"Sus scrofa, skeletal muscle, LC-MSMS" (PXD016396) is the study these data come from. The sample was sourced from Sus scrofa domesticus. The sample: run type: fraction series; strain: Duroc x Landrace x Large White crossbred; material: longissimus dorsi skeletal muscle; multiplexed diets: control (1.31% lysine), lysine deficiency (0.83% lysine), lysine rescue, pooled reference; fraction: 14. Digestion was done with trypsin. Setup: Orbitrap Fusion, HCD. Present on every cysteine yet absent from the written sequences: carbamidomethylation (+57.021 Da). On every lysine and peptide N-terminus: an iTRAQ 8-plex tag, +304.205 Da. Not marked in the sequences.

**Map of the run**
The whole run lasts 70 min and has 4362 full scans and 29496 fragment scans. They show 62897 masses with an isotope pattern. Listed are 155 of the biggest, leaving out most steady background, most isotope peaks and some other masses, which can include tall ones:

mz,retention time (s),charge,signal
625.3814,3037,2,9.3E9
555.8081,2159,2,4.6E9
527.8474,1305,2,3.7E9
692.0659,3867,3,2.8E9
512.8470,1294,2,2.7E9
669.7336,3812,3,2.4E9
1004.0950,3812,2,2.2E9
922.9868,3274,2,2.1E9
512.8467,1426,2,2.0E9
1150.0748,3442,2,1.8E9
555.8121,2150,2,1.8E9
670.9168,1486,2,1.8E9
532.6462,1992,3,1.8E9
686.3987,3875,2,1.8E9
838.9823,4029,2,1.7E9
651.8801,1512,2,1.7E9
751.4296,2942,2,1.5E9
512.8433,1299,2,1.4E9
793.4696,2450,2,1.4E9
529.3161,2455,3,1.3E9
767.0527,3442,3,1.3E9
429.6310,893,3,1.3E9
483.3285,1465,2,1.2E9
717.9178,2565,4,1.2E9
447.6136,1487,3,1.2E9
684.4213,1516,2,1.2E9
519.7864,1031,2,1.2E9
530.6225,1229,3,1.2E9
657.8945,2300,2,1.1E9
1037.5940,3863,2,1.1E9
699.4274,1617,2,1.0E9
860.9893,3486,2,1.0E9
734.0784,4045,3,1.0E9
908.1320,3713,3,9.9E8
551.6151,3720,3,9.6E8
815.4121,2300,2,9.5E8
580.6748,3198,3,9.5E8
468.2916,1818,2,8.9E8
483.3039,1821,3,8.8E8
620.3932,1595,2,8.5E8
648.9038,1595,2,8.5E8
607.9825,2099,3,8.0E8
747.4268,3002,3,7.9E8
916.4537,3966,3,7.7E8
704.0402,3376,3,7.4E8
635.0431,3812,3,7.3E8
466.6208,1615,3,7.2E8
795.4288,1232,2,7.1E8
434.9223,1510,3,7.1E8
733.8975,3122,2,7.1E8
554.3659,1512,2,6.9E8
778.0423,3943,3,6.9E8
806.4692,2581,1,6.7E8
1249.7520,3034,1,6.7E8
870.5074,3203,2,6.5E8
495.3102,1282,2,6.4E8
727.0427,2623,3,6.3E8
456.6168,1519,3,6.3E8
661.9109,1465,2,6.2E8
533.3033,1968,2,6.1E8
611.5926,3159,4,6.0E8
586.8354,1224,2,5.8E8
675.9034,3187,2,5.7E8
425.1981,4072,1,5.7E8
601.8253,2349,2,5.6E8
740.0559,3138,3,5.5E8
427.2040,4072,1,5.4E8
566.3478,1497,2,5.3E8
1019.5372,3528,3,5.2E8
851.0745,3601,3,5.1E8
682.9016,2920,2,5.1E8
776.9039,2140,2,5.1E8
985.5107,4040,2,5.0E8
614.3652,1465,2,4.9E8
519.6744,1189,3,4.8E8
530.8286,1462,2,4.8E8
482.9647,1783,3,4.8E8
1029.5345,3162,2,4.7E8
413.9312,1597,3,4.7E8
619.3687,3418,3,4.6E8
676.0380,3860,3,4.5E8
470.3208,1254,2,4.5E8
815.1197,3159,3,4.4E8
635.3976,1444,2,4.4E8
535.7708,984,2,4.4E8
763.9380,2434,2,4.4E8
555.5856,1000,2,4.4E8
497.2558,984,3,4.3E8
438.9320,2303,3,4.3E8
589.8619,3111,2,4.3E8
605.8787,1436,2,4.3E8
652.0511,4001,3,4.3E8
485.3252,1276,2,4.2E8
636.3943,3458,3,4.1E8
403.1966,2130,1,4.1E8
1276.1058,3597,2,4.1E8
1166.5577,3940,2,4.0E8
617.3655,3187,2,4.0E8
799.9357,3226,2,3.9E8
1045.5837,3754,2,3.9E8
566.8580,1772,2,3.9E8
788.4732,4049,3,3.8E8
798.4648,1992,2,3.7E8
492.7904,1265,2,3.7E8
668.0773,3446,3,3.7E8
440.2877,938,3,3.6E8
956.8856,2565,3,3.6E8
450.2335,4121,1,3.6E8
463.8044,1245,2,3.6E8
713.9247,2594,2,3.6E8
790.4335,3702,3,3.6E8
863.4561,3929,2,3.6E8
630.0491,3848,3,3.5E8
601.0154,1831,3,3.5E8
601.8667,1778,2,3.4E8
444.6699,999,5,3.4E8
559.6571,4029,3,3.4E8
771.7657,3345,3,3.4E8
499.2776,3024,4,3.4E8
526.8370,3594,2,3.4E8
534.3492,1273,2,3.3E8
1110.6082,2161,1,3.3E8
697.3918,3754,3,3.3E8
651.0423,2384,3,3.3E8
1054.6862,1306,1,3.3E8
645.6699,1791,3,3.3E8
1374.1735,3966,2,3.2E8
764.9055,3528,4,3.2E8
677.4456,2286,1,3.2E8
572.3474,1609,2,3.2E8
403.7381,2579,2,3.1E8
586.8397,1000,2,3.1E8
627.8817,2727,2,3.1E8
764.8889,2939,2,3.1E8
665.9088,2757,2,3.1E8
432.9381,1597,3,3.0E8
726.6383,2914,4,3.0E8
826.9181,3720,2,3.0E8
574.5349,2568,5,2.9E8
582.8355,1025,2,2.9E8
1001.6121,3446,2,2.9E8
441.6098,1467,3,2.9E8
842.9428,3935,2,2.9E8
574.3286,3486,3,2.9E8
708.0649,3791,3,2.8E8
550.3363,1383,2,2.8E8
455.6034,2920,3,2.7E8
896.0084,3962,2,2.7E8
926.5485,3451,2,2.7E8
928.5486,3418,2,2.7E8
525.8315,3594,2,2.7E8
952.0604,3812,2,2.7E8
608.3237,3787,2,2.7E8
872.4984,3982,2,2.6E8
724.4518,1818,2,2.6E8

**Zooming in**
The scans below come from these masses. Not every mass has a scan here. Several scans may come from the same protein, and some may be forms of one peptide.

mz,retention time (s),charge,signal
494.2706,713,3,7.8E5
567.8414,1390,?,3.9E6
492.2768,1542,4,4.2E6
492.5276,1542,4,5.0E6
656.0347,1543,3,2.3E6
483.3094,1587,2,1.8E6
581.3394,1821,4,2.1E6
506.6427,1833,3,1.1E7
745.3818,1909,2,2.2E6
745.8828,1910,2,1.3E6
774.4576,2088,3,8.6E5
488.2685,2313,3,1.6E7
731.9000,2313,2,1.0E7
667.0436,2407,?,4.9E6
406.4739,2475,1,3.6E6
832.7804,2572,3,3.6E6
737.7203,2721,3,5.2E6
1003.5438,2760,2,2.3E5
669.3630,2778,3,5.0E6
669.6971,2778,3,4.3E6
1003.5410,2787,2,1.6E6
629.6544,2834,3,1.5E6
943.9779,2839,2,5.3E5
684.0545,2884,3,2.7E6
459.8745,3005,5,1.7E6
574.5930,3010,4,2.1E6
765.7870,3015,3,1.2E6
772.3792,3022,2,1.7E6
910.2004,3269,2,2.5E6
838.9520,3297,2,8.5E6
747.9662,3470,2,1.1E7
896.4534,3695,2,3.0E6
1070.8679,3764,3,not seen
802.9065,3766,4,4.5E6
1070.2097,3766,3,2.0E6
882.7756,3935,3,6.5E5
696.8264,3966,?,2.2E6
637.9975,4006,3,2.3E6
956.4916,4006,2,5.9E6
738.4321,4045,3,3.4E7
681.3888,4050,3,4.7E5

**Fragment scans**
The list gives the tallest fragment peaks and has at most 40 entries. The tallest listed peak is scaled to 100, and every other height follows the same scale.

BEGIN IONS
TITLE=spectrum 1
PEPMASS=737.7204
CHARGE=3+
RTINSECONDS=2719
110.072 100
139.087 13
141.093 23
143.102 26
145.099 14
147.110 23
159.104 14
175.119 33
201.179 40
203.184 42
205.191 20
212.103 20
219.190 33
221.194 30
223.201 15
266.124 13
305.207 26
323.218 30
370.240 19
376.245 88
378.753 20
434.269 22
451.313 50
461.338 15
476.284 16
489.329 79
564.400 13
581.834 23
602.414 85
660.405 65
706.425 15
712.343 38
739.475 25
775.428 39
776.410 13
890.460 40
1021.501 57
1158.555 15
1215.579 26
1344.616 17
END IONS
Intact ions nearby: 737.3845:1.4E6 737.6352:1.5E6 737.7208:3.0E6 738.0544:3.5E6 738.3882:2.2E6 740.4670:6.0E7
Matched peaks: 175.119 is y1, 476.284 is y4, 660.405 is y6, 775.428 is y7, 890.460 is y8, 1021.501 is y9, 1158.555 is y10, 1215.579 is y11, 1344.616 is y12, 376.245 is b1, 489.329 is b2, 602.414 is b3, 739.475 is b4, 370.240 is b4^2+, 434.269 is b5^2+, 461.338 is a2, 266.124 is int. HQ, 110.072 is imm H
Top candidate: AILHQEGHMDDALSLTR [99%]
Protein: Ryanodine receptor 1 (RYR1, P16960)

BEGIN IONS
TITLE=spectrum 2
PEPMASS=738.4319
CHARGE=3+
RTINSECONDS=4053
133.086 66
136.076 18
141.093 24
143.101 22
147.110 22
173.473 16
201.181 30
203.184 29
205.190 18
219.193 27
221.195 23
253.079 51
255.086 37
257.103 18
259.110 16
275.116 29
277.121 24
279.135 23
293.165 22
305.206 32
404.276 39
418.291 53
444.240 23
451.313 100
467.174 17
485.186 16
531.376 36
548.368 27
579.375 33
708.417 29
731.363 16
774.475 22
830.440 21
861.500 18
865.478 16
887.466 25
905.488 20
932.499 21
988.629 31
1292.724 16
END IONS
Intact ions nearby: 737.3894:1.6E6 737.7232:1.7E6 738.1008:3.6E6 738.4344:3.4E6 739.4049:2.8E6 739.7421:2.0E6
Matched peaks: 451.313 is y1, 579.375 is y3, 708.417 is y4, 418.291 is b1, 531.376 is b2, 774.475 is b4, 861.500 is b5, 1292.724 is b10
Top candidate: LLWGSLFGGGLVEGAK with an M+1 precursor [99%]
Protein: Ryanodine receptor 1 (RYR1, P16960)

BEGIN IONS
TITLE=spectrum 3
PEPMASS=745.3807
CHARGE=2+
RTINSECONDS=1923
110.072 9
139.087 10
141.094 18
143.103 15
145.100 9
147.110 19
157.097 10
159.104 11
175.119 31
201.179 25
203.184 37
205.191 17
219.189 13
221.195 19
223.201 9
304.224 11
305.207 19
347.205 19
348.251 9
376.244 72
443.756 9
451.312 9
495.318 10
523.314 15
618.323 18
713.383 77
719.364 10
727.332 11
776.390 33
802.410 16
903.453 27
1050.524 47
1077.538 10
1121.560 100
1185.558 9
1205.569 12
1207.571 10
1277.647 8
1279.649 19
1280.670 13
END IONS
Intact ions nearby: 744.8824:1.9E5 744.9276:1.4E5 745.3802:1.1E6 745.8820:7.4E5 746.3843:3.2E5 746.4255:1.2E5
Matched peaks: 175.119 is y1, 347.205 is y3, 618.323 is y6, 719.364 is y7, 376.244 is b1, 523.314 is b2, 903.453 is y9-64, 1050.524 is y10-64, 348.251 is a1, 495.318 is a2, 713.383 is parent-64^2+
Top candidate: AFTM[+15.9949]TAAETAR [99%]
Protein: Ryanodine receptor 1 (RYR1, P16960)

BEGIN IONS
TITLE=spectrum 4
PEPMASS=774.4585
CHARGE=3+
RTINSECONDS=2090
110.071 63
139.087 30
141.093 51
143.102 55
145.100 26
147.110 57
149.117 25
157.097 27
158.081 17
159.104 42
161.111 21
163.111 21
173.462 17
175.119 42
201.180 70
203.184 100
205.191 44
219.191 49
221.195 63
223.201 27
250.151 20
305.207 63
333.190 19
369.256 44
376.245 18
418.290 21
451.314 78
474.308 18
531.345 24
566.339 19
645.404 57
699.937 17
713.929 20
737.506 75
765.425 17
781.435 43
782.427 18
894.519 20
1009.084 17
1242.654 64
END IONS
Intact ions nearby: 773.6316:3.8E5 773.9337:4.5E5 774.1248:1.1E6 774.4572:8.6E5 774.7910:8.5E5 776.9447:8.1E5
Matched peaks: 451.314 is y1, 566.339 is y2, 737.506 is b1, 369.256 is b1^2+, 531.345 is b4^2+, 645.404 is b6^2+, 713.929 is b7^2+, 1242.654 is y8-18, 110.071 is imm H, 305.207 is intact tag
Top candidate: KPLNIDHLSEDK [99%]
Protein: Troponin T, fast skeletal muscle (TNNT3, Q75NG9)

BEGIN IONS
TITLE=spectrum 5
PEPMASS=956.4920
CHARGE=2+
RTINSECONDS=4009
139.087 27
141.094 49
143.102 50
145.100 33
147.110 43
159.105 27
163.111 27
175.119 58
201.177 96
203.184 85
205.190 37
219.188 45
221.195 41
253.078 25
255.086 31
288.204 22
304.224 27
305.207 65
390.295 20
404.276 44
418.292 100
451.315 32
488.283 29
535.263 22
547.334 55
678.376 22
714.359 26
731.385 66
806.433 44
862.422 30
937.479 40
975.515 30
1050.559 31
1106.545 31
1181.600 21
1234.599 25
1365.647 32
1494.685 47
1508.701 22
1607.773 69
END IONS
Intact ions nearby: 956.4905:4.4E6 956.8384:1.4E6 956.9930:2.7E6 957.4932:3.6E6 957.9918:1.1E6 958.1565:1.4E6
Matched peaks: 175.119 is y1, 535.263 is y4, 731.385 is y6, 862.422 is y7, 975.515 is y8, 1106.545 is y9, 1234.599 is y10, 1365.647 is y11, 1494.685 is y12, 418.292 is b1, 547.334 is b2, 678.376 is b3, 806.433 is b4, 937.479 is b5, 1050.559 is b6, 1181.600 is b7, 714.359 is y6-17, 390.295 is a1
Top candidate: LEMQMLMPVSWSR [99%]
Protein: Ryanodine receptor 1 (RYR1, P16960)

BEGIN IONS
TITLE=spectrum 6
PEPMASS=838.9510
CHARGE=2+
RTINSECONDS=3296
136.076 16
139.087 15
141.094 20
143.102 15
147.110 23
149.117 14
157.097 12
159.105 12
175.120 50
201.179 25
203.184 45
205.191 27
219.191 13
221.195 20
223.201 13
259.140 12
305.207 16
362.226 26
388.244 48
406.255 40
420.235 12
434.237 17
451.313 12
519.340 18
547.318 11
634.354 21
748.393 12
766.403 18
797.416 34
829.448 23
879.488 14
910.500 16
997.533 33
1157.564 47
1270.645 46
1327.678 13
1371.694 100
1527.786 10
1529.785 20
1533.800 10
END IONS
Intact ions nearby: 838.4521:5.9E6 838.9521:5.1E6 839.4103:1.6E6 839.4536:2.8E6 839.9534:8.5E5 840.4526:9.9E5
Matched peaks: 175.120 is y1, 434.237 is y4, 547.318 is y5, 634.354 is y6, 797.416 is y7, 910.500 is y8, 997.533 is y9, 1157.564 is y10, 1270.645 is y11, 406.255 is b1, 519.340 is b2, 766.403 is b4, 879.488 is b5, 259.140 is y2-17, 748.393 is b4-18, 829.448 is parent-18^2+, 136.076 is imm Y
Top candidate: TLCSIYSLGTTR with an M+1 precursor [99%]
Protein: Ryanodine receptor 1 (RYR1, P16960)

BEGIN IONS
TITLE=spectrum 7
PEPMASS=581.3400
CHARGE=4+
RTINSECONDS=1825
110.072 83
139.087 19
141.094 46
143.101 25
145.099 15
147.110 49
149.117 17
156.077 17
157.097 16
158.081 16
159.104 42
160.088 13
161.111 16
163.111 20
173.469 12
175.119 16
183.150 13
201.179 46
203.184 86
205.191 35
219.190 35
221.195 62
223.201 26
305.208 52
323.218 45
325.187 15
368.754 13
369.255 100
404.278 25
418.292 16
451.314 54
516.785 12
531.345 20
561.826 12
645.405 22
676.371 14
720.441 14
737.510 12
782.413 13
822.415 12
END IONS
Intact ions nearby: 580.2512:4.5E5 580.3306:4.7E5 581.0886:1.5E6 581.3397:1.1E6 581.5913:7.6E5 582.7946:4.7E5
Matched peaks: 451.314 is y1, 782.413 is y4, 516.785 is y6^2+, 737.510 is b1, 369.255 is b1^2+, 531.345 is b4^2+, 645.405 is b6^2+, 110.072 is imm H, 305.208 is intact tag
Top candidate: KPLNIDHLSEDK with an M+1 precursor [45%]
Protein: Troponin T, fast skeletal muscle (TNNT3, Q75NG9), if the peptide is right

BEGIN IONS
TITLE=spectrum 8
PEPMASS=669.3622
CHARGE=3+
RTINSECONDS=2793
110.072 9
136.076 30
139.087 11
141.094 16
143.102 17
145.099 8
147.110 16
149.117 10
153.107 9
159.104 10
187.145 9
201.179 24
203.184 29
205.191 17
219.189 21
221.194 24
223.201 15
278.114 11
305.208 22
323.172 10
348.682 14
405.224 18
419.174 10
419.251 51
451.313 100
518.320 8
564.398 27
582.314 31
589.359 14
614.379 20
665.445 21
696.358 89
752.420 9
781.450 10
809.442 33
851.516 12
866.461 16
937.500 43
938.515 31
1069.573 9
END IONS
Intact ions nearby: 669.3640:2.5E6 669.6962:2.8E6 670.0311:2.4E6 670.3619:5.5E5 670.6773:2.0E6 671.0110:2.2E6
Matched peaks: 451.313 is y1, 564.398 is y2, 665.445 is y3, 851.516 is y5, 1069.573 is y7, 419.251 is b1, 582.314 is b2, 696.358 is b3, 809.442 is b4, 937.500 is b5, 781.450 is a4, 278.114 is int. YN, 136.076 is imm Y, 305.208 is intact tag
Top candidate: NYNLQMSGETLK [99%]
Protein: Ryanodine receptor 1 (RYR1, P16960)

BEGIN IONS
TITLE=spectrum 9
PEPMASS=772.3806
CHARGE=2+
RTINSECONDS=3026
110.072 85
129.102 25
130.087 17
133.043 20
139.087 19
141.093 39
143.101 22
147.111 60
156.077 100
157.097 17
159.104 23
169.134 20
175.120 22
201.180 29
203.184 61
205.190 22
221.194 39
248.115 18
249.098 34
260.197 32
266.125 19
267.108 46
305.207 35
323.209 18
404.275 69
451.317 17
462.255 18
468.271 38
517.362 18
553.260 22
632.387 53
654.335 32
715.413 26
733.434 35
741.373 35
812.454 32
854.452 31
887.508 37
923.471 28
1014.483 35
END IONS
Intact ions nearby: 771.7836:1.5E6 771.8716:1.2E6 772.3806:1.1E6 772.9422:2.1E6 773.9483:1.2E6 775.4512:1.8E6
Matched peaks: 156.077 is y1, 468.271 is b1, 654.335 is b3, 741.373 is b4, 854.452 is b5, 1014.483 is b6, 266.125 is y2-18, 267.108 is y2-17, 110.072 is imm H, 133.043 is imm C(cam)
Top candidate: YGESLCFVQH [99%]
Protein: Ryanodine receptor 1 (RYR1, P16960)

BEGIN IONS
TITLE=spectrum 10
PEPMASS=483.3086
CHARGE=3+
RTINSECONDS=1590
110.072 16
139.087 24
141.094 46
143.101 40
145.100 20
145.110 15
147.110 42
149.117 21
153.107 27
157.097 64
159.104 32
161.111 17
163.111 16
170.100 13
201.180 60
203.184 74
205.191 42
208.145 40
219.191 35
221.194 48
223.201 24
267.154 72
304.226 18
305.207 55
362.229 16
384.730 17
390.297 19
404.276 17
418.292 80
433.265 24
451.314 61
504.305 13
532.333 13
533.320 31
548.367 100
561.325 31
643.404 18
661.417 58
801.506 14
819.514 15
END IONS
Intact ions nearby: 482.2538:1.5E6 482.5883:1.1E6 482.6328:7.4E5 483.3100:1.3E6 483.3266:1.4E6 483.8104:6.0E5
Matched peaks: no assignments
Top candidate: unidentified

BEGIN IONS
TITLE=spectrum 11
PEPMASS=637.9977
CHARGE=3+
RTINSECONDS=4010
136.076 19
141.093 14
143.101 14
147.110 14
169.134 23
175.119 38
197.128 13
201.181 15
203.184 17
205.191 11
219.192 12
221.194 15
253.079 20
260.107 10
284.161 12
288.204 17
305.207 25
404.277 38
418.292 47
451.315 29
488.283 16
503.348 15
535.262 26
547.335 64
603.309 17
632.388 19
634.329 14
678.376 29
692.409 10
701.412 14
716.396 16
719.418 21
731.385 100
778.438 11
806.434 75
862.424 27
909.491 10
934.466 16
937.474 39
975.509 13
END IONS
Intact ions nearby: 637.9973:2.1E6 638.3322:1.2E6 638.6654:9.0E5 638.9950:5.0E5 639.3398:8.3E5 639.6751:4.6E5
Same neutral mass as scan 5, at another charge and at about the same time. Recurring here: that scan's b3, b4, b5, y1, y4, y6, y7 and y8.
Matched peaks: 175.119 is y1, 535.262 is y4, 634.329 is y5, 731.385 is y6, 862.424 is y7, 975.509 is y8, 418.292 is b1, 547.335 is b2, 678.376 is b3, 806.434 is b4, 937.474 is b5, 778.438 is a4, 169.134 is int. PV-28, 197.128 is int. PV, 260.107 is int. MQ, 284.161 is int. PVS
Top candidate: LEMQMLMPVSWSR [99%]
Protein: Ryanodine receptor 1 (RYR1, P16960)

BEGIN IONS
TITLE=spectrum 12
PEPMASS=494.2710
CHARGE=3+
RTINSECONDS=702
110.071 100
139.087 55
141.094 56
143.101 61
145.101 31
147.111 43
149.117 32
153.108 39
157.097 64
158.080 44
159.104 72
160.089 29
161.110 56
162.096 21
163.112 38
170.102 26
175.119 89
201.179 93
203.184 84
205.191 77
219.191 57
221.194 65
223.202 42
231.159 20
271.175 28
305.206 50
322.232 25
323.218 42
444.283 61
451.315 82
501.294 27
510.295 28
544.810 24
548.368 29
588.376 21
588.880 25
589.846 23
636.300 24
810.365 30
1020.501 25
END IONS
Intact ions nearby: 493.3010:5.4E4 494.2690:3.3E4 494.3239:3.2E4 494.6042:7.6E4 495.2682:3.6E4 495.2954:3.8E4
Matched peaks: 175.119 is y1, 636.300 is y6, 810.365 is y8, 1020.501 is y10, 231.159 is b1^2+, 510.295 is b7^2+, 271.175 is b2-17^2+, 501.294 is b7-18^2+, 544.810 is b8-18^2+
Top candidate: RPLSSSSSAER [75%]
Protein: Protein phosphatase 1 regulatory subunit 3A (PPP1R3A, A0A8D2BJC8), if the peptide is right

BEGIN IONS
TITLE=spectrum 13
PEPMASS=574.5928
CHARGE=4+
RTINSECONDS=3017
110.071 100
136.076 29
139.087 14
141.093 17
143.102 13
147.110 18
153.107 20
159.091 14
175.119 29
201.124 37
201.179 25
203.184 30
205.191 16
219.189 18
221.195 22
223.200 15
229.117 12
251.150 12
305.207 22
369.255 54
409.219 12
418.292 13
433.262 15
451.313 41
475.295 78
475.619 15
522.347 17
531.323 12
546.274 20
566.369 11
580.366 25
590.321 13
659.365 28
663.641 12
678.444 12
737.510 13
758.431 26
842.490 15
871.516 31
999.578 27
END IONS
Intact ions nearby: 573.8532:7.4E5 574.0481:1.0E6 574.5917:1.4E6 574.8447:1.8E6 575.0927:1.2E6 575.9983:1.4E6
Matched peaks: 175.119 is y1, 409.219 is y3, 546.274 is y4, 659.365 is y5, 758.431 is y6, 871.516 is y7, 999.578 is y8, 737.510 is b1, 369.255 is b1^2+, 475.295 is b3^2+, 580.366 is b5^2+, 475.619 is b7^3+, 251.150 is int. LH, 110.071 is imm H
Top candidate: KPDPLHQLVLHFSR [99%]
Protein: Ryanodine receptor 1 (RYR1, P16960)

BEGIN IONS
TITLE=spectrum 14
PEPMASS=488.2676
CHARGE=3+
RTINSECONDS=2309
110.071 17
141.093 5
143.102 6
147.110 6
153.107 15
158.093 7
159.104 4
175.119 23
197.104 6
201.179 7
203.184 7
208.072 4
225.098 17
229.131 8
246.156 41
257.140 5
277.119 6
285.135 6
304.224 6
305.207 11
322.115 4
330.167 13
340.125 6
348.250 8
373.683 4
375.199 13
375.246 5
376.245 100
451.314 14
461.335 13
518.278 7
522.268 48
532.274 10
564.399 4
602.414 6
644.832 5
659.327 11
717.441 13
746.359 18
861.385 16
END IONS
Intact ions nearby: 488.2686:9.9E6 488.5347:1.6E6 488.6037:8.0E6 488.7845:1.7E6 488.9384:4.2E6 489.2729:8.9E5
Matched peaks: 175.119 is y1, 246.156 is y2, 375.199 is y3, 522.268 is y4, 659.327 is y5, 330.167 is y5^2+, 746.359 is y6, 373.683 is y6^2+, 861.385 is y7, 602.414 is b3, 717.441 is b4, 158.093 is y1-17, 229.131 is y2-17, 461.335 is a2, 197.104 is int. SH-28, 225.098 is int. SH, 257.140 is int. HF-28, 277.119 is int. FE, 285.135 is int. HF, 322.115 is int. DSH-18, 340.125 is int. DSH, 110.071 is imm H
Top candidate: ALIDSHFEAR [99%]
Protein: Troponin T, fast skeletal muscle (TNNT3, Q75NG9)

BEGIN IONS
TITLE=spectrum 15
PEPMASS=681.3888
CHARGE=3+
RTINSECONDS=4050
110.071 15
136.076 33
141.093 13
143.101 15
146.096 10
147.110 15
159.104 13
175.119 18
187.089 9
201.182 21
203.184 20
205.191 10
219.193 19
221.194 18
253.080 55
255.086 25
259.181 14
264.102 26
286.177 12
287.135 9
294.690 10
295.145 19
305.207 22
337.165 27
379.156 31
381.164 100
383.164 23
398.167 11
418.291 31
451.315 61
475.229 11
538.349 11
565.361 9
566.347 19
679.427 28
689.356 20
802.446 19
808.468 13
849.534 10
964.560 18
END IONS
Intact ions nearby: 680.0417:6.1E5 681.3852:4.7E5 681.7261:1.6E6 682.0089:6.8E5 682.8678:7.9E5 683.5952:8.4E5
Matched peaks: 451.315 is y1, 294.690 is y2^2+, 418.291 is b1, 565.361 is b2, 808.468 is b4, 286.177 is y2-17^2+, 110.071 is imm H
Top candidate: LFWGIFDSLAHK [70%]
Protein: Ryanodine receptor 1 (RYR1, P16960), if the peptide is right

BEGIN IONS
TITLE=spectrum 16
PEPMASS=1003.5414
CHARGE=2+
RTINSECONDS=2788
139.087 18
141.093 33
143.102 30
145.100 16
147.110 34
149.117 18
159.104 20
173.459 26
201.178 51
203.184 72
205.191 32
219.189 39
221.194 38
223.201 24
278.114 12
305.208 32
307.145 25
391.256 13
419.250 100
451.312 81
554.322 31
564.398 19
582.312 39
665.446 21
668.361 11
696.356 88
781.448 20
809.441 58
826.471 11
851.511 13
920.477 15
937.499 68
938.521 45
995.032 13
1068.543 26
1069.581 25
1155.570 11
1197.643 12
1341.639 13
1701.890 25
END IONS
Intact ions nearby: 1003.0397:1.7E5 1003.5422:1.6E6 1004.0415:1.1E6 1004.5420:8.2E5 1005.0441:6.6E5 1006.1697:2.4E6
The same neutral mass as scan 8, at another charge and at about the same time. The peaks in common include that scan's b3, b4, b5, y1, y2, y3, y5 and y7.
Matched peaks: 451.312 is y1, 564.398 is y2, 665.446 is y3, 851.511 is y5, 1069.581 is y7, 1197.643 is y8, 419.250 is b1, 582.312 is b2, 696.356 is b3, 809.441 is b4, 937.499 is b5, 1068.543 is b6, 1155.570 is b7, 1341.639 is b9, 920.477 is b5-17, 391.256 is a1, 554.322 is a2, 668.361 is a3, 781.448 is a4, 995.032 is parent-17^2+, 278.114 is int. YN
Top candidate: NYNLQMSGETLK [99%]
Protein: Ryanodine receptor 1 (RYR1, P16960)

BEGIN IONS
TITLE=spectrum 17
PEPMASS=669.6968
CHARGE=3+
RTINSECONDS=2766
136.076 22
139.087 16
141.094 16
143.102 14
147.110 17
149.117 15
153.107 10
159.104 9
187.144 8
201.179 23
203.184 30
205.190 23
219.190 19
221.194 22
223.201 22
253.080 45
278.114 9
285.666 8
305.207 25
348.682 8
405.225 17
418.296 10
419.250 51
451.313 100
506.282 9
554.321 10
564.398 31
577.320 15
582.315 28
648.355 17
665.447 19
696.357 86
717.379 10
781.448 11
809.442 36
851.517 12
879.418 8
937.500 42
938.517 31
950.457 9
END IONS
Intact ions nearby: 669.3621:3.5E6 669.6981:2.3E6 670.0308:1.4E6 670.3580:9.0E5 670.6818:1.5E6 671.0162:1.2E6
Matched peaks: 451.313 is y1, 564.398 is y2, 665.447 is y3, 851.517 is y5, 419.250 is b1, 582.315 is b2, 696.357 is b3, 809.442 is b4, 937.500 is b5, 554.321 is a2, 781.448 is a4, 278.114 is int. YN, 136.076 is imm Y
Top candidate: NYNLQMSGETLK with an M+1 precursor [99%]
Protein: Ryanodine receptor 1 (RYR1, P16960)

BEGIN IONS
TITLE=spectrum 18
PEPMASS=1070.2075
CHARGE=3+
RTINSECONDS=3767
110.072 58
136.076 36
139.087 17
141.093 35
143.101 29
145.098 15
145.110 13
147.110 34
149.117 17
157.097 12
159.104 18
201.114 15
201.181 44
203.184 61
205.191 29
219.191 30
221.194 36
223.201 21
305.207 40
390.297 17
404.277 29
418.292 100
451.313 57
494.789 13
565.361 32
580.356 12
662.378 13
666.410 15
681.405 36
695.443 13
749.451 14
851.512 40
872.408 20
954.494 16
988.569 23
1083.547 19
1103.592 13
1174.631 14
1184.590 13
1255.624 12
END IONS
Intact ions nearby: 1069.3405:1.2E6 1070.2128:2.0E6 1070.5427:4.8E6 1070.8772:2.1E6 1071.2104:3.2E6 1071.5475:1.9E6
Matched peaks: 451.313 is y1, 580.356 is y2, 681.405 is y3, 851.512 is y5, 988.569 is y6, 494.789 is y6^2+, 1103.592 is y7, 1174.631 is y8, 418.292 is b1, 565.361 is b2, 666.410 is b3, 954.494 is b5, 1083.547 is b6, 1184.590 is b7, 1255.624 is b8, 390.297 is a1, 110.072 is imm H, 136.076 is imm Y
Top candidate: LFTCQETASYELSSLADHGITEK [99%]
Protein: Protein phosphatase 1 regulatory subunit 3A (PPP1R3A, A0A8D2BJC8)

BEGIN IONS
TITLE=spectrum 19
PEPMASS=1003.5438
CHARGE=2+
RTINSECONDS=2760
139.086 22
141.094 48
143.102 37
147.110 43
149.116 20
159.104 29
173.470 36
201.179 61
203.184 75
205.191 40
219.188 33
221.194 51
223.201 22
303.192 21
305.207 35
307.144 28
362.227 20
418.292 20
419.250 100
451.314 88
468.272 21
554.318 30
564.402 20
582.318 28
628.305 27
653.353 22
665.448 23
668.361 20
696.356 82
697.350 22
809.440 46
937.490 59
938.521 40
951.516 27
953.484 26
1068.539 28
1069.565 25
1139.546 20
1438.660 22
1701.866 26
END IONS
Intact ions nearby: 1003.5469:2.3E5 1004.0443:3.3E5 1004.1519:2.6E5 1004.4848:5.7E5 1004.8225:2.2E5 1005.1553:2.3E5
Same precursor as scan 16 and at about the same time. Shared peaks include that scan's b3, b4, b5, b6, y1, y2, y3 and y7.
Matched peaks: 451.314 is y1, 564.402 is y2, 665.448 is y3, 938.521 is y6, 1069.565 is y7, 419.250 is b1, 582.318 is b2, 696.356 is b3, 809.440 is b4, 937.490 is b5, 1068.539 is b6, 554.318 is a2, 668.361 is a3
Top candidate: NYNLQMSGETLK [99%]
Protein: Ryanodine receptor 1 (RYR1, P16960)

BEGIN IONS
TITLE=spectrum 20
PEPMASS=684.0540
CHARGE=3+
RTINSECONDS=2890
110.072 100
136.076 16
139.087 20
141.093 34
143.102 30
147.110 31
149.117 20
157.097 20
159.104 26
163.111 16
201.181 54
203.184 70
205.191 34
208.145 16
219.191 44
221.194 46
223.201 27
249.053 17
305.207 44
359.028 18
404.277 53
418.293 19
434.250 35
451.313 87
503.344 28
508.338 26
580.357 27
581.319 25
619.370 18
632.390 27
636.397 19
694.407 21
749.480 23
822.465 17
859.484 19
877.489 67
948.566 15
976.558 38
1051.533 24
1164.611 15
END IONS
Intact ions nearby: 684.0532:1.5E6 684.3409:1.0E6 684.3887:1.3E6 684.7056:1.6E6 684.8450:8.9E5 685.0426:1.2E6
Matched peaks: 451.313 is y1, 508.338 is y2, 636.397 is y3, 749.480 is y4, 434.250 is b1, 581.319 is b2, 694.407 is b3, 822.465 is b4, 1051.533 is b6, 1164.611 is b7, 619.370 is y3-17, 110.072 is imm H
Top candidate: EFLQNN[+0.9840]LHLQGK [65%]; else EFLQN[+0.9840]NLHLQGK [30%]
Too few site-determining ions to place the modification firmly.
Protein: Ryanodine receptor 1 (RYR1, P16960)

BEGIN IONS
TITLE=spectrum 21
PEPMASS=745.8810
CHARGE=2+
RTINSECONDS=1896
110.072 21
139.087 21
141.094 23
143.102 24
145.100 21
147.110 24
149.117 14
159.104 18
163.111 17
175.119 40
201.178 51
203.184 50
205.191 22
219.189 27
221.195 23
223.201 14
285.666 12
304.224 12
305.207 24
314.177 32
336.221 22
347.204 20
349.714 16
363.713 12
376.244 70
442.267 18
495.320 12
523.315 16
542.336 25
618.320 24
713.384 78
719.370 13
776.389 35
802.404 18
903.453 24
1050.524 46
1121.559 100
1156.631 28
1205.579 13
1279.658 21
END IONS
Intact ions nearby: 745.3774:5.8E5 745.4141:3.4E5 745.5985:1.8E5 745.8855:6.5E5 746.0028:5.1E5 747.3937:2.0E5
Matched peaks: 175.119 is y1, 347.204 is y3, 618.320 is y6, 719.370 is y7, 376.244 is b1, 523.315 is b2, 802.404 is y8-64, 903.453 is y9-64, 1050.524 is y10-64, 495.320 is a2, 713.384 is parent-64^2+
Top candidate: AFTM[+15.9949]TAAETAR with an M+1 precursor [99%]
Protein: Ryanodine receptor 1 (RYR1, P16960)

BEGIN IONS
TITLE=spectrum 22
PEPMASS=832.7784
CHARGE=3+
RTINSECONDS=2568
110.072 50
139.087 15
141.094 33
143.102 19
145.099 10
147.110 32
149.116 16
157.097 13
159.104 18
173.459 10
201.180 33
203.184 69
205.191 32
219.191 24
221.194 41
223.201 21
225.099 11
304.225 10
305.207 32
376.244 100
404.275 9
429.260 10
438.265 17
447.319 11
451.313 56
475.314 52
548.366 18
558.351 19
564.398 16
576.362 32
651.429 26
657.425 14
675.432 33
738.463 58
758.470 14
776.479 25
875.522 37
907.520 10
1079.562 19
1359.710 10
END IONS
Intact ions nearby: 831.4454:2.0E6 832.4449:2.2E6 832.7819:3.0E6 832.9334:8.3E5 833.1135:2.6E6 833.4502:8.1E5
Matched peaks: 451.313 is y1, 564.398 is y2, 651.429 is y3, 738.463 is y4, 875.522 is y5, 438.265 is y5^2+, 376.244 is b1, 475.314 is b2, 576.362 is b3, 675.432 is b4, 776.479 is b5, 907.520 is b6, 1079.562 is b8, 429.260 is y5-18^2+, 558.351 is b3-18, 657.425 is b4-18, 758.470 is b5-18, 447.319 is a2, 548.366 is a3, 225.099 is int. HS, 110.072 is imm H
Top candidate: AVTVTMGDEQGNIHSSLK with an M+1 precursor [65%]; else AVTVTMGDEQGN[+0.9840]IHSSLK [25%]; else AVTVTMGDEQ[+0.9840]GNIHSSLK [10%]
The extra dalton could be deamidation or an isotope peak.
Protein: Ryanodine receptor 1 (RYR1, P16960)

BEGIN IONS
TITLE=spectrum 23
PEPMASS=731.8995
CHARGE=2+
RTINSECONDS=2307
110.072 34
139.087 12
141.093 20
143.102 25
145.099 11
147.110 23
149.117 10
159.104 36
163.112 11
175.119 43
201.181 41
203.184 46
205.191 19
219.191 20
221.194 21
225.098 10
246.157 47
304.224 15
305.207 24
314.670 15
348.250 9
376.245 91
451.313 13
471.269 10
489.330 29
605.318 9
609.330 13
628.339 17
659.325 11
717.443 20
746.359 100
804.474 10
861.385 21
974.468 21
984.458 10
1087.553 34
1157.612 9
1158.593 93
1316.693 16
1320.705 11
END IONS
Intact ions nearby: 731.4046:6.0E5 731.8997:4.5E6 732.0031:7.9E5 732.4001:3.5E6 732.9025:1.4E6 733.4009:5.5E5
Same neutral mass as scan 14, at another charge and at about the same time. Recurring here: scan 14's b4, y1, y2, y5, y6 and y7.
Matched peaks: 175.119 is y1, 246.157 is y2, 659.325 is y5, 746.359 is y6, 861.385 is y7, 974.468 is y8, 1087.553 is y9, 376.245 is b1, 489.330 is b2, 717.443 is b4, 804.474 is b5, 471.269 is b6^2+, 609.330 is b8^2+, 348.250 is a1, 225.098 is int. SH, 110.072 is imm H
Top candidate: ALIDSHFEAR [99%]
Protein: Troponin T, fast skeletal muscle (TNNT3, Q75NG9)

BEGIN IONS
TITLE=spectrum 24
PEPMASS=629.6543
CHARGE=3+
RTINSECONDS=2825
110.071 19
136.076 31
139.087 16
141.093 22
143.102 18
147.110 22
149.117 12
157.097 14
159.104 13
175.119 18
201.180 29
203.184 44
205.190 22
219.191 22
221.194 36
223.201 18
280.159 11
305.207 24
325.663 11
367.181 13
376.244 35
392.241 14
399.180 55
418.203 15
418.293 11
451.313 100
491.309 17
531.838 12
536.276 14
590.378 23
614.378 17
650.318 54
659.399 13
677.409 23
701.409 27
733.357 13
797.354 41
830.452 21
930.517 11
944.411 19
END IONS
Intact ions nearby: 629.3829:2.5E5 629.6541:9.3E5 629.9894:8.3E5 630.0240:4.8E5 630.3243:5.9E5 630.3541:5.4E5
Matched peaks: 451.313 is y1, 614.378 is y2, 701.409 is y3, 830.452 is y4, 376.244 is b1, 536.276 is b2, 650.318 is b3, 797.354 is b4, 944.411 is b5, 733.357 is b4-64, 136.076 is imm Y
Top candidate: ACNM[+15.9949]FLESYK [99%]
Protein: Ryanodine receptor 1 (RYR1, P16960)

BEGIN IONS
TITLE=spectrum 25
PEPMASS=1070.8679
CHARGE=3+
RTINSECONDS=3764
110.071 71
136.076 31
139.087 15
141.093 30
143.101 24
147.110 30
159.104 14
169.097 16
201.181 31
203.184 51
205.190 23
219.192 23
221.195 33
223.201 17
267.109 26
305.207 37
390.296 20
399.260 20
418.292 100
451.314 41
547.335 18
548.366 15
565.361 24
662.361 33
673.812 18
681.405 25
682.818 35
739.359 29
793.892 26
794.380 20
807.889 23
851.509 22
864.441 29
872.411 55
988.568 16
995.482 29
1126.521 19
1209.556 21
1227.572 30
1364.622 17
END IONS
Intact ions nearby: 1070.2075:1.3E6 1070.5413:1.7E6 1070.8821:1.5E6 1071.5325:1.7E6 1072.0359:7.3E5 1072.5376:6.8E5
Matched peaks: 451.314 is y1, 681.405 is y3, 851.509 is y5, 988.568 is y6, 418.292 is b1, 565.361 is b2, 390.296 is a1, 110.071 is imm H, 136.076 is imm Y
Top candidate: LFTCQETASYELSSLADHGITEK with an M+2 precursor [45%]; else LFTCQ[+0.9840]ETASYELSSLADHGITEK with an M+1 precursor [35%]
The extra dalton could be deamidation or an isotope peak.
Protein: Protein phosphatase 1 regulatory subunit 3A (PPP1R3A, A0A8D2BJC8)

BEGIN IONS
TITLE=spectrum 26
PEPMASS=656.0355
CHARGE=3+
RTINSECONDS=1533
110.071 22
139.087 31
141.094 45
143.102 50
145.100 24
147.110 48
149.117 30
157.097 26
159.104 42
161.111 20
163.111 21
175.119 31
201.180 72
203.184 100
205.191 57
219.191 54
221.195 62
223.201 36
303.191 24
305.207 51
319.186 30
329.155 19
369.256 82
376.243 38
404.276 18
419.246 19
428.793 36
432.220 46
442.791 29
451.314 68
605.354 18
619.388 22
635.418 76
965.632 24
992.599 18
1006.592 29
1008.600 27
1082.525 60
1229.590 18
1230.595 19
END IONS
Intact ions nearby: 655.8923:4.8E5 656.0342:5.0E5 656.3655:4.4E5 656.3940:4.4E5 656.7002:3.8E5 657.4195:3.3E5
Matched peaks: 175.119 is y1, 432.220 is y3, 1082.525 is y9, 1229.590 is y10, 369.256 is b1^2+, 442.791 is b2^2+, 110.071 is imm H, 1230.595 is y10 isotope
Top candidate: KFPSTLHDQER [90%]
Protein: Protein phosphatase 1 regulatory subunit 3A (PPP1R3A, A0A8D2BJC8)

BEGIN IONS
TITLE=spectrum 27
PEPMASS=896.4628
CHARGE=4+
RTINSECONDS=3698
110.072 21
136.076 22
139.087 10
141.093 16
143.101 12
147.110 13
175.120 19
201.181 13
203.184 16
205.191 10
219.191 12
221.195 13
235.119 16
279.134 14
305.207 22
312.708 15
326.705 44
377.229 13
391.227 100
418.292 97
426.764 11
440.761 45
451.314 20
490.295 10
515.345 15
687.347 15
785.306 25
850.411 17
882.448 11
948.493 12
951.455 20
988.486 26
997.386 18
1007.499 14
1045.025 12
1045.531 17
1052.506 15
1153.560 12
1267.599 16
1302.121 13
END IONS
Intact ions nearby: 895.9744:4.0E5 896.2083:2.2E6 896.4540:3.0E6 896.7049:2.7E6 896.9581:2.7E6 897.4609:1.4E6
Matched peaks: 175.120 is y1, 687.347 is y5, 850.411 is y6, 951.455 is y7, 1052.506 is y8, 1153.560 is y9, 1267.599 is y10, 1302.121 is y22^2+, 418.292 is b1, 515.345 is b2, 326.705 is b3^2+, 391.227 is b4^2+, 440.761 is b5^2+, 490.295 is b6^2+, 882.448 is b13^2+, 988.486 is b15^2+, 1045.025 is b16^2+, 235.119 is int. PH, 110.072 is imm H, 136.076 is imm Y, 1045.531 is b16^2+ isotope
Top candidate: LPHEVVPADDRDDPDIILNTTTYYYSVR with an M+1 precursor [90%]
Protein: Ryanodine receptor 1 (RYR1, P16960)

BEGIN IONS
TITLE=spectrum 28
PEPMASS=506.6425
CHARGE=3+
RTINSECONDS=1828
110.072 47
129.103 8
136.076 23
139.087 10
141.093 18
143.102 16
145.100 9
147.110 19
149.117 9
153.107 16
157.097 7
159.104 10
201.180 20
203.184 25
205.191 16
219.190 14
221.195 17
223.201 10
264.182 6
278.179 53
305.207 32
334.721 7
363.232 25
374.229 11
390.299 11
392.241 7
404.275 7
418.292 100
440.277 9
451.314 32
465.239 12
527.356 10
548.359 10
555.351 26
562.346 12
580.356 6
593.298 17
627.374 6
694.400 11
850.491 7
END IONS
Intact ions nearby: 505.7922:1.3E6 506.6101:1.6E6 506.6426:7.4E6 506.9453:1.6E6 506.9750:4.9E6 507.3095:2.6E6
Matched peaks: 451.314 is y1, 580.356 is y2, 694.400 is y3, 850.491 is y5, 418.292 is b1, 555.351 is b2, 278.179 is b2^2+, 334.721 is b3^2+, 363.232 is b4^2+, 562.346 is y2-18, 390.299 is a1, 527.356 is a2, 129.103 is int. GV-28, 157.097 is int. GV, 110.072 is imm H
Top candidate: IHLGVNEK [99%]
Protein: Protein phosphatase 1 regulatory subunit 3A (PPP1R3A, A0A8D2BJC8)

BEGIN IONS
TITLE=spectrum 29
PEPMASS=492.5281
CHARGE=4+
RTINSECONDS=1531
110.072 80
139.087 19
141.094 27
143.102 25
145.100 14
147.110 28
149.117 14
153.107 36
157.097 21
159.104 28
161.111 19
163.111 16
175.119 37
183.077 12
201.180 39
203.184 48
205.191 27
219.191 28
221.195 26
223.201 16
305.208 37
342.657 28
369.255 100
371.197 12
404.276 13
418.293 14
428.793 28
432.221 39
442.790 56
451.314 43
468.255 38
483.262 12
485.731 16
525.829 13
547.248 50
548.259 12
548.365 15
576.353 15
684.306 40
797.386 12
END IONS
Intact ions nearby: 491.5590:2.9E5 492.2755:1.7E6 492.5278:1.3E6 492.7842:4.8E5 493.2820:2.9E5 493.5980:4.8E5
Matched peaks: 175.119 is y1, 432.221 is y3, 547.248 is y4, 684.306 is y5, 342.657 is y5^2+, 797.386 is y6, 369.255 is b1^2+, 442.790 is b2^2+, 525.829 is b4-18^2+, 576.353 is b5-18^2+, 110.072 is imm H
Top candidate: KFPSTLHDQER with an M+1 precursor [99%]
Protein: Protein phosphatase 1 regulatory subunit 3A (PPP1R3A, A0A8D2BJC8)

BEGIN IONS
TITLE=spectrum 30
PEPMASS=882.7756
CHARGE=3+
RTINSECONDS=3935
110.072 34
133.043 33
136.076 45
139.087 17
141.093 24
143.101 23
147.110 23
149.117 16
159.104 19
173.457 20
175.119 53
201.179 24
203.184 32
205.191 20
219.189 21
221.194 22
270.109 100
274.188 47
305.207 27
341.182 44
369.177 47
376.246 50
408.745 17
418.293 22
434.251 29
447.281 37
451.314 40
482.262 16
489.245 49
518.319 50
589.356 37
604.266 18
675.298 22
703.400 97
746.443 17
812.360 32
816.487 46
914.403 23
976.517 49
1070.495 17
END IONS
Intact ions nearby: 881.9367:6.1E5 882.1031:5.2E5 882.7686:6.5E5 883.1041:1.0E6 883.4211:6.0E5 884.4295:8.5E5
Matched peaks: 175.119 is y1, 914.403 is y9, 1070.495 is y11, 376.246 is b1, 746.443 is b4, 110.072 is imm H
Top candidate: ALQEMLANTVEAGVESSQGGGHR with an M+1 precursor [50%]; else ALQEMLAN[+0.9840]TVEAGVESSQGGGHR [5%]
The extra dalton could be deamidation or an isotope peak.
Protein: Ryanodine receptor 1 (RYR1, P16960), if the peptide is right

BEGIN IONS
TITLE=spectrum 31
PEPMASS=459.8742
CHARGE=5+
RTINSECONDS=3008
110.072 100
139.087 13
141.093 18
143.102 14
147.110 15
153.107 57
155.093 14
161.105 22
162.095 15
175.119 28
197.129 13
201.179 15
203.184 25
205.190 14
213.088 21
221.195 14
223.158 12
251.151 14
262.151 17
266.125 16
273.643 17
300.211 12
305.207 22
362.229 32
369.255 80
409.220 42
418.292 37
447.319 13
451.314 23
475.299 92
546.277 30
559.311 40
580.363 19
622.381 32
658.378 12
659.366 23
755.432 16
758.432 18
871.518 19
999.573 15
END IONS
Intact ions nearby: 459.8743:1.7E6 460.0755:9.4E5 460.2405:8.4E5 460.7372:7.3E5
The same neutral mass as scan 13, in a different charge state and at about the same time. Recurring here: scan 13's b5^2+, y1, y3, y4, y5, y6, y7 and y8.
Matched peaks: 175.119 is y1, 262.151 is y2, 409.220 is y3, 546.277 is y4, 273.643 is y4^2+, 659.366 is y5, 758.432 is y6, 871.518 is y7, 999.573 is y8, 369.255 is b1^2+, 475.299 is b3^2+, 580.363 is b5^2+, 213.088 is int. PD, 251.151 is int. LH, 266.125 is int. HQ, 110.072 is imm H
Top candidate: KPDPLHQLVLHFSR [99%]
Protein: Ryanodine receptor 1 (RYR1, P16960)

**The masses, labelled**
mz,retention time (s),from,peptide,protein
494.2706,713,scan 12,RPLSSSSSAER (uncertain),"PPP1R3A, if the peptide is right"
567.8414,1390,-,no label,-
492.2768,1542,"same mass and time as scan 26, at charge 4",KFPSTLHDQER,PPP1R3A
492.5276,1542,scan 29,KFPSTLHDQER with an M+1 precursor,PPP1R3A
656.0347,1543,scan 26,KFPSTLHDQER,PPP1R3A
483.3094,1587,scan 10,no label,-
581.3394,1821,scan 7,KPLNIDHLSEDK with an M+1 precursor (only a guess),"TNNT3, if the peptide is right"
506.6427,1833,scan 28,IHLGVNEK,PPP1R3A
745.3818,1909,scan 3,AFTM[+15.9949]TAAETAR,RYR1
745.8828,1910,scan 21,AFTM[+15.9949]TAAETAR with an M+1 precursor,RYR1
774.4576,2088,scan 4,KPLNIDHLSEDK,TNNT3
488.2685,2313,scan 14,ALIDSHFEAR,TNNT3
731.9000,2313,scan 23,ALIDSHFEAR,TNNT3
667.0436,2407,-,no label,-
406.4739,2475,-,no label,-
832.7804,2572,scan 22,AVTVTMGDEQGNIHSSLK with an M+1 precursor (uncertain),RYR1
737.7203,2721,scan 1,AILHQEGHMDDALSLTR,RYR1
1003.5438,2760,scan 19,NYNLQMSGETLK,RYR1
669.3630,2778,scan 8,NYNLQMSGETLK,RYR1
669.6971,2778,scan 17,NYNLQMSGETLK with an M+1 precursor,RYR1
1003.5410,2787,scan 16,NYNLQMSGETLK,RYR1
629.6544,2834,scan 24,ACNM[+15.9949]FLESYK,RYR1
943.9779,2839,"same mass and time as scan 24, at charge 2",ACNM[+15.9949]FLESYK,RYR1
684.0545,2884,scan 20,EFLQNN[+0.9840]LHLQGK (site uncertain),RYR1
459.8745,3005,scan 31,KPDPLHQLVLHFSR,RYR1
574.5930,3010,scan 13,KPDPLHQLVLHFSR,RYR1
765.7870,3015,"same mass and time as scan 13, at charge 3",KPDPLHQLVLHFSR,RYR1
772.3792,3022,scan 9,YGESLCFVQH,RYR1
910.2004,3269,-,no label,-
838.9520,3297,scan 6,TLCSIYSLGTTR with an M+1 precursor,RYR1
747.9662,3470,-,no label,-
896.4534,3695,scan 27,LPHEVVPADDRDDPDIILNTTTYYYSVR with an M+1 precursor,RYR1
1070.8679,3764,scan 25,LFTCQETASYELSSLADHGITEK with an M+2 precursor (uncertain),PPP1R3A
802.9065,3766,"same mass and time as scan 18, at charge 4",LFTCQETASYELSSLADHGITEK,PPP1R3A
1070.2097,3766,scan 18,LFTCQETASYELSSLADHGITEK,PPP1R3A
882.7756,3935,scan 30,ALQEMLANTVEAGVESSQGGGHR with an M+1 precursor (uncertain),"RYR1, if the peptide is right"
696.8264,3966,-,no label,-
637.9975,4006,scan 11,LEMQMLMPVSWSR,RYR1
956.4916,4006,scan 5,LEMQMLMPVSWSR,RYR1
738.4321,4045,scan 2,LLWGSLFGGGLVEGAK with an M+1 precursor,RYR1
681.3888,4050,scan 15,LFWGIFDSLAHK (uncertain),"RYR1, if the peptide is right"

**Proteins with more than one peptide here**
- Scans 1, 2, 3, 5, 6, 8, 9, 11, 13, 16, 17, 19, 20, 21, 22, 24, 27 and 31: 12 peptides of Ryanodine receptor 1 (RYR1, P16960). These scans cover residues 341-350, 376-392, 919-930, 1411-1438, 1471-1488, 1595-1607, 1984-1994, 3169-3180, 3547-3558, 3645-3654, 3690-3703 and 4353-4368 of its 5035 residues. Scans 15 and 30 may belong here too.
- Scans 4, 14 and 23: 2 peptides of Troponin T, fast skeletal muscle (TNNT3, Q75NG9). These scans cover residues 86-95 and 197-208 of its 271 residues. Scan 7 may belong here too.
- Scans 18, 25, 26, 28 and 29: 3 peptides of Protein phosphatase 1 regulatory subunit 3A (PPP1R3A, A0A8D2BJC8). These scans cover residues 516-523, 527-537 and 699-721 of its 1096 residues. Scan 12 may belong here too.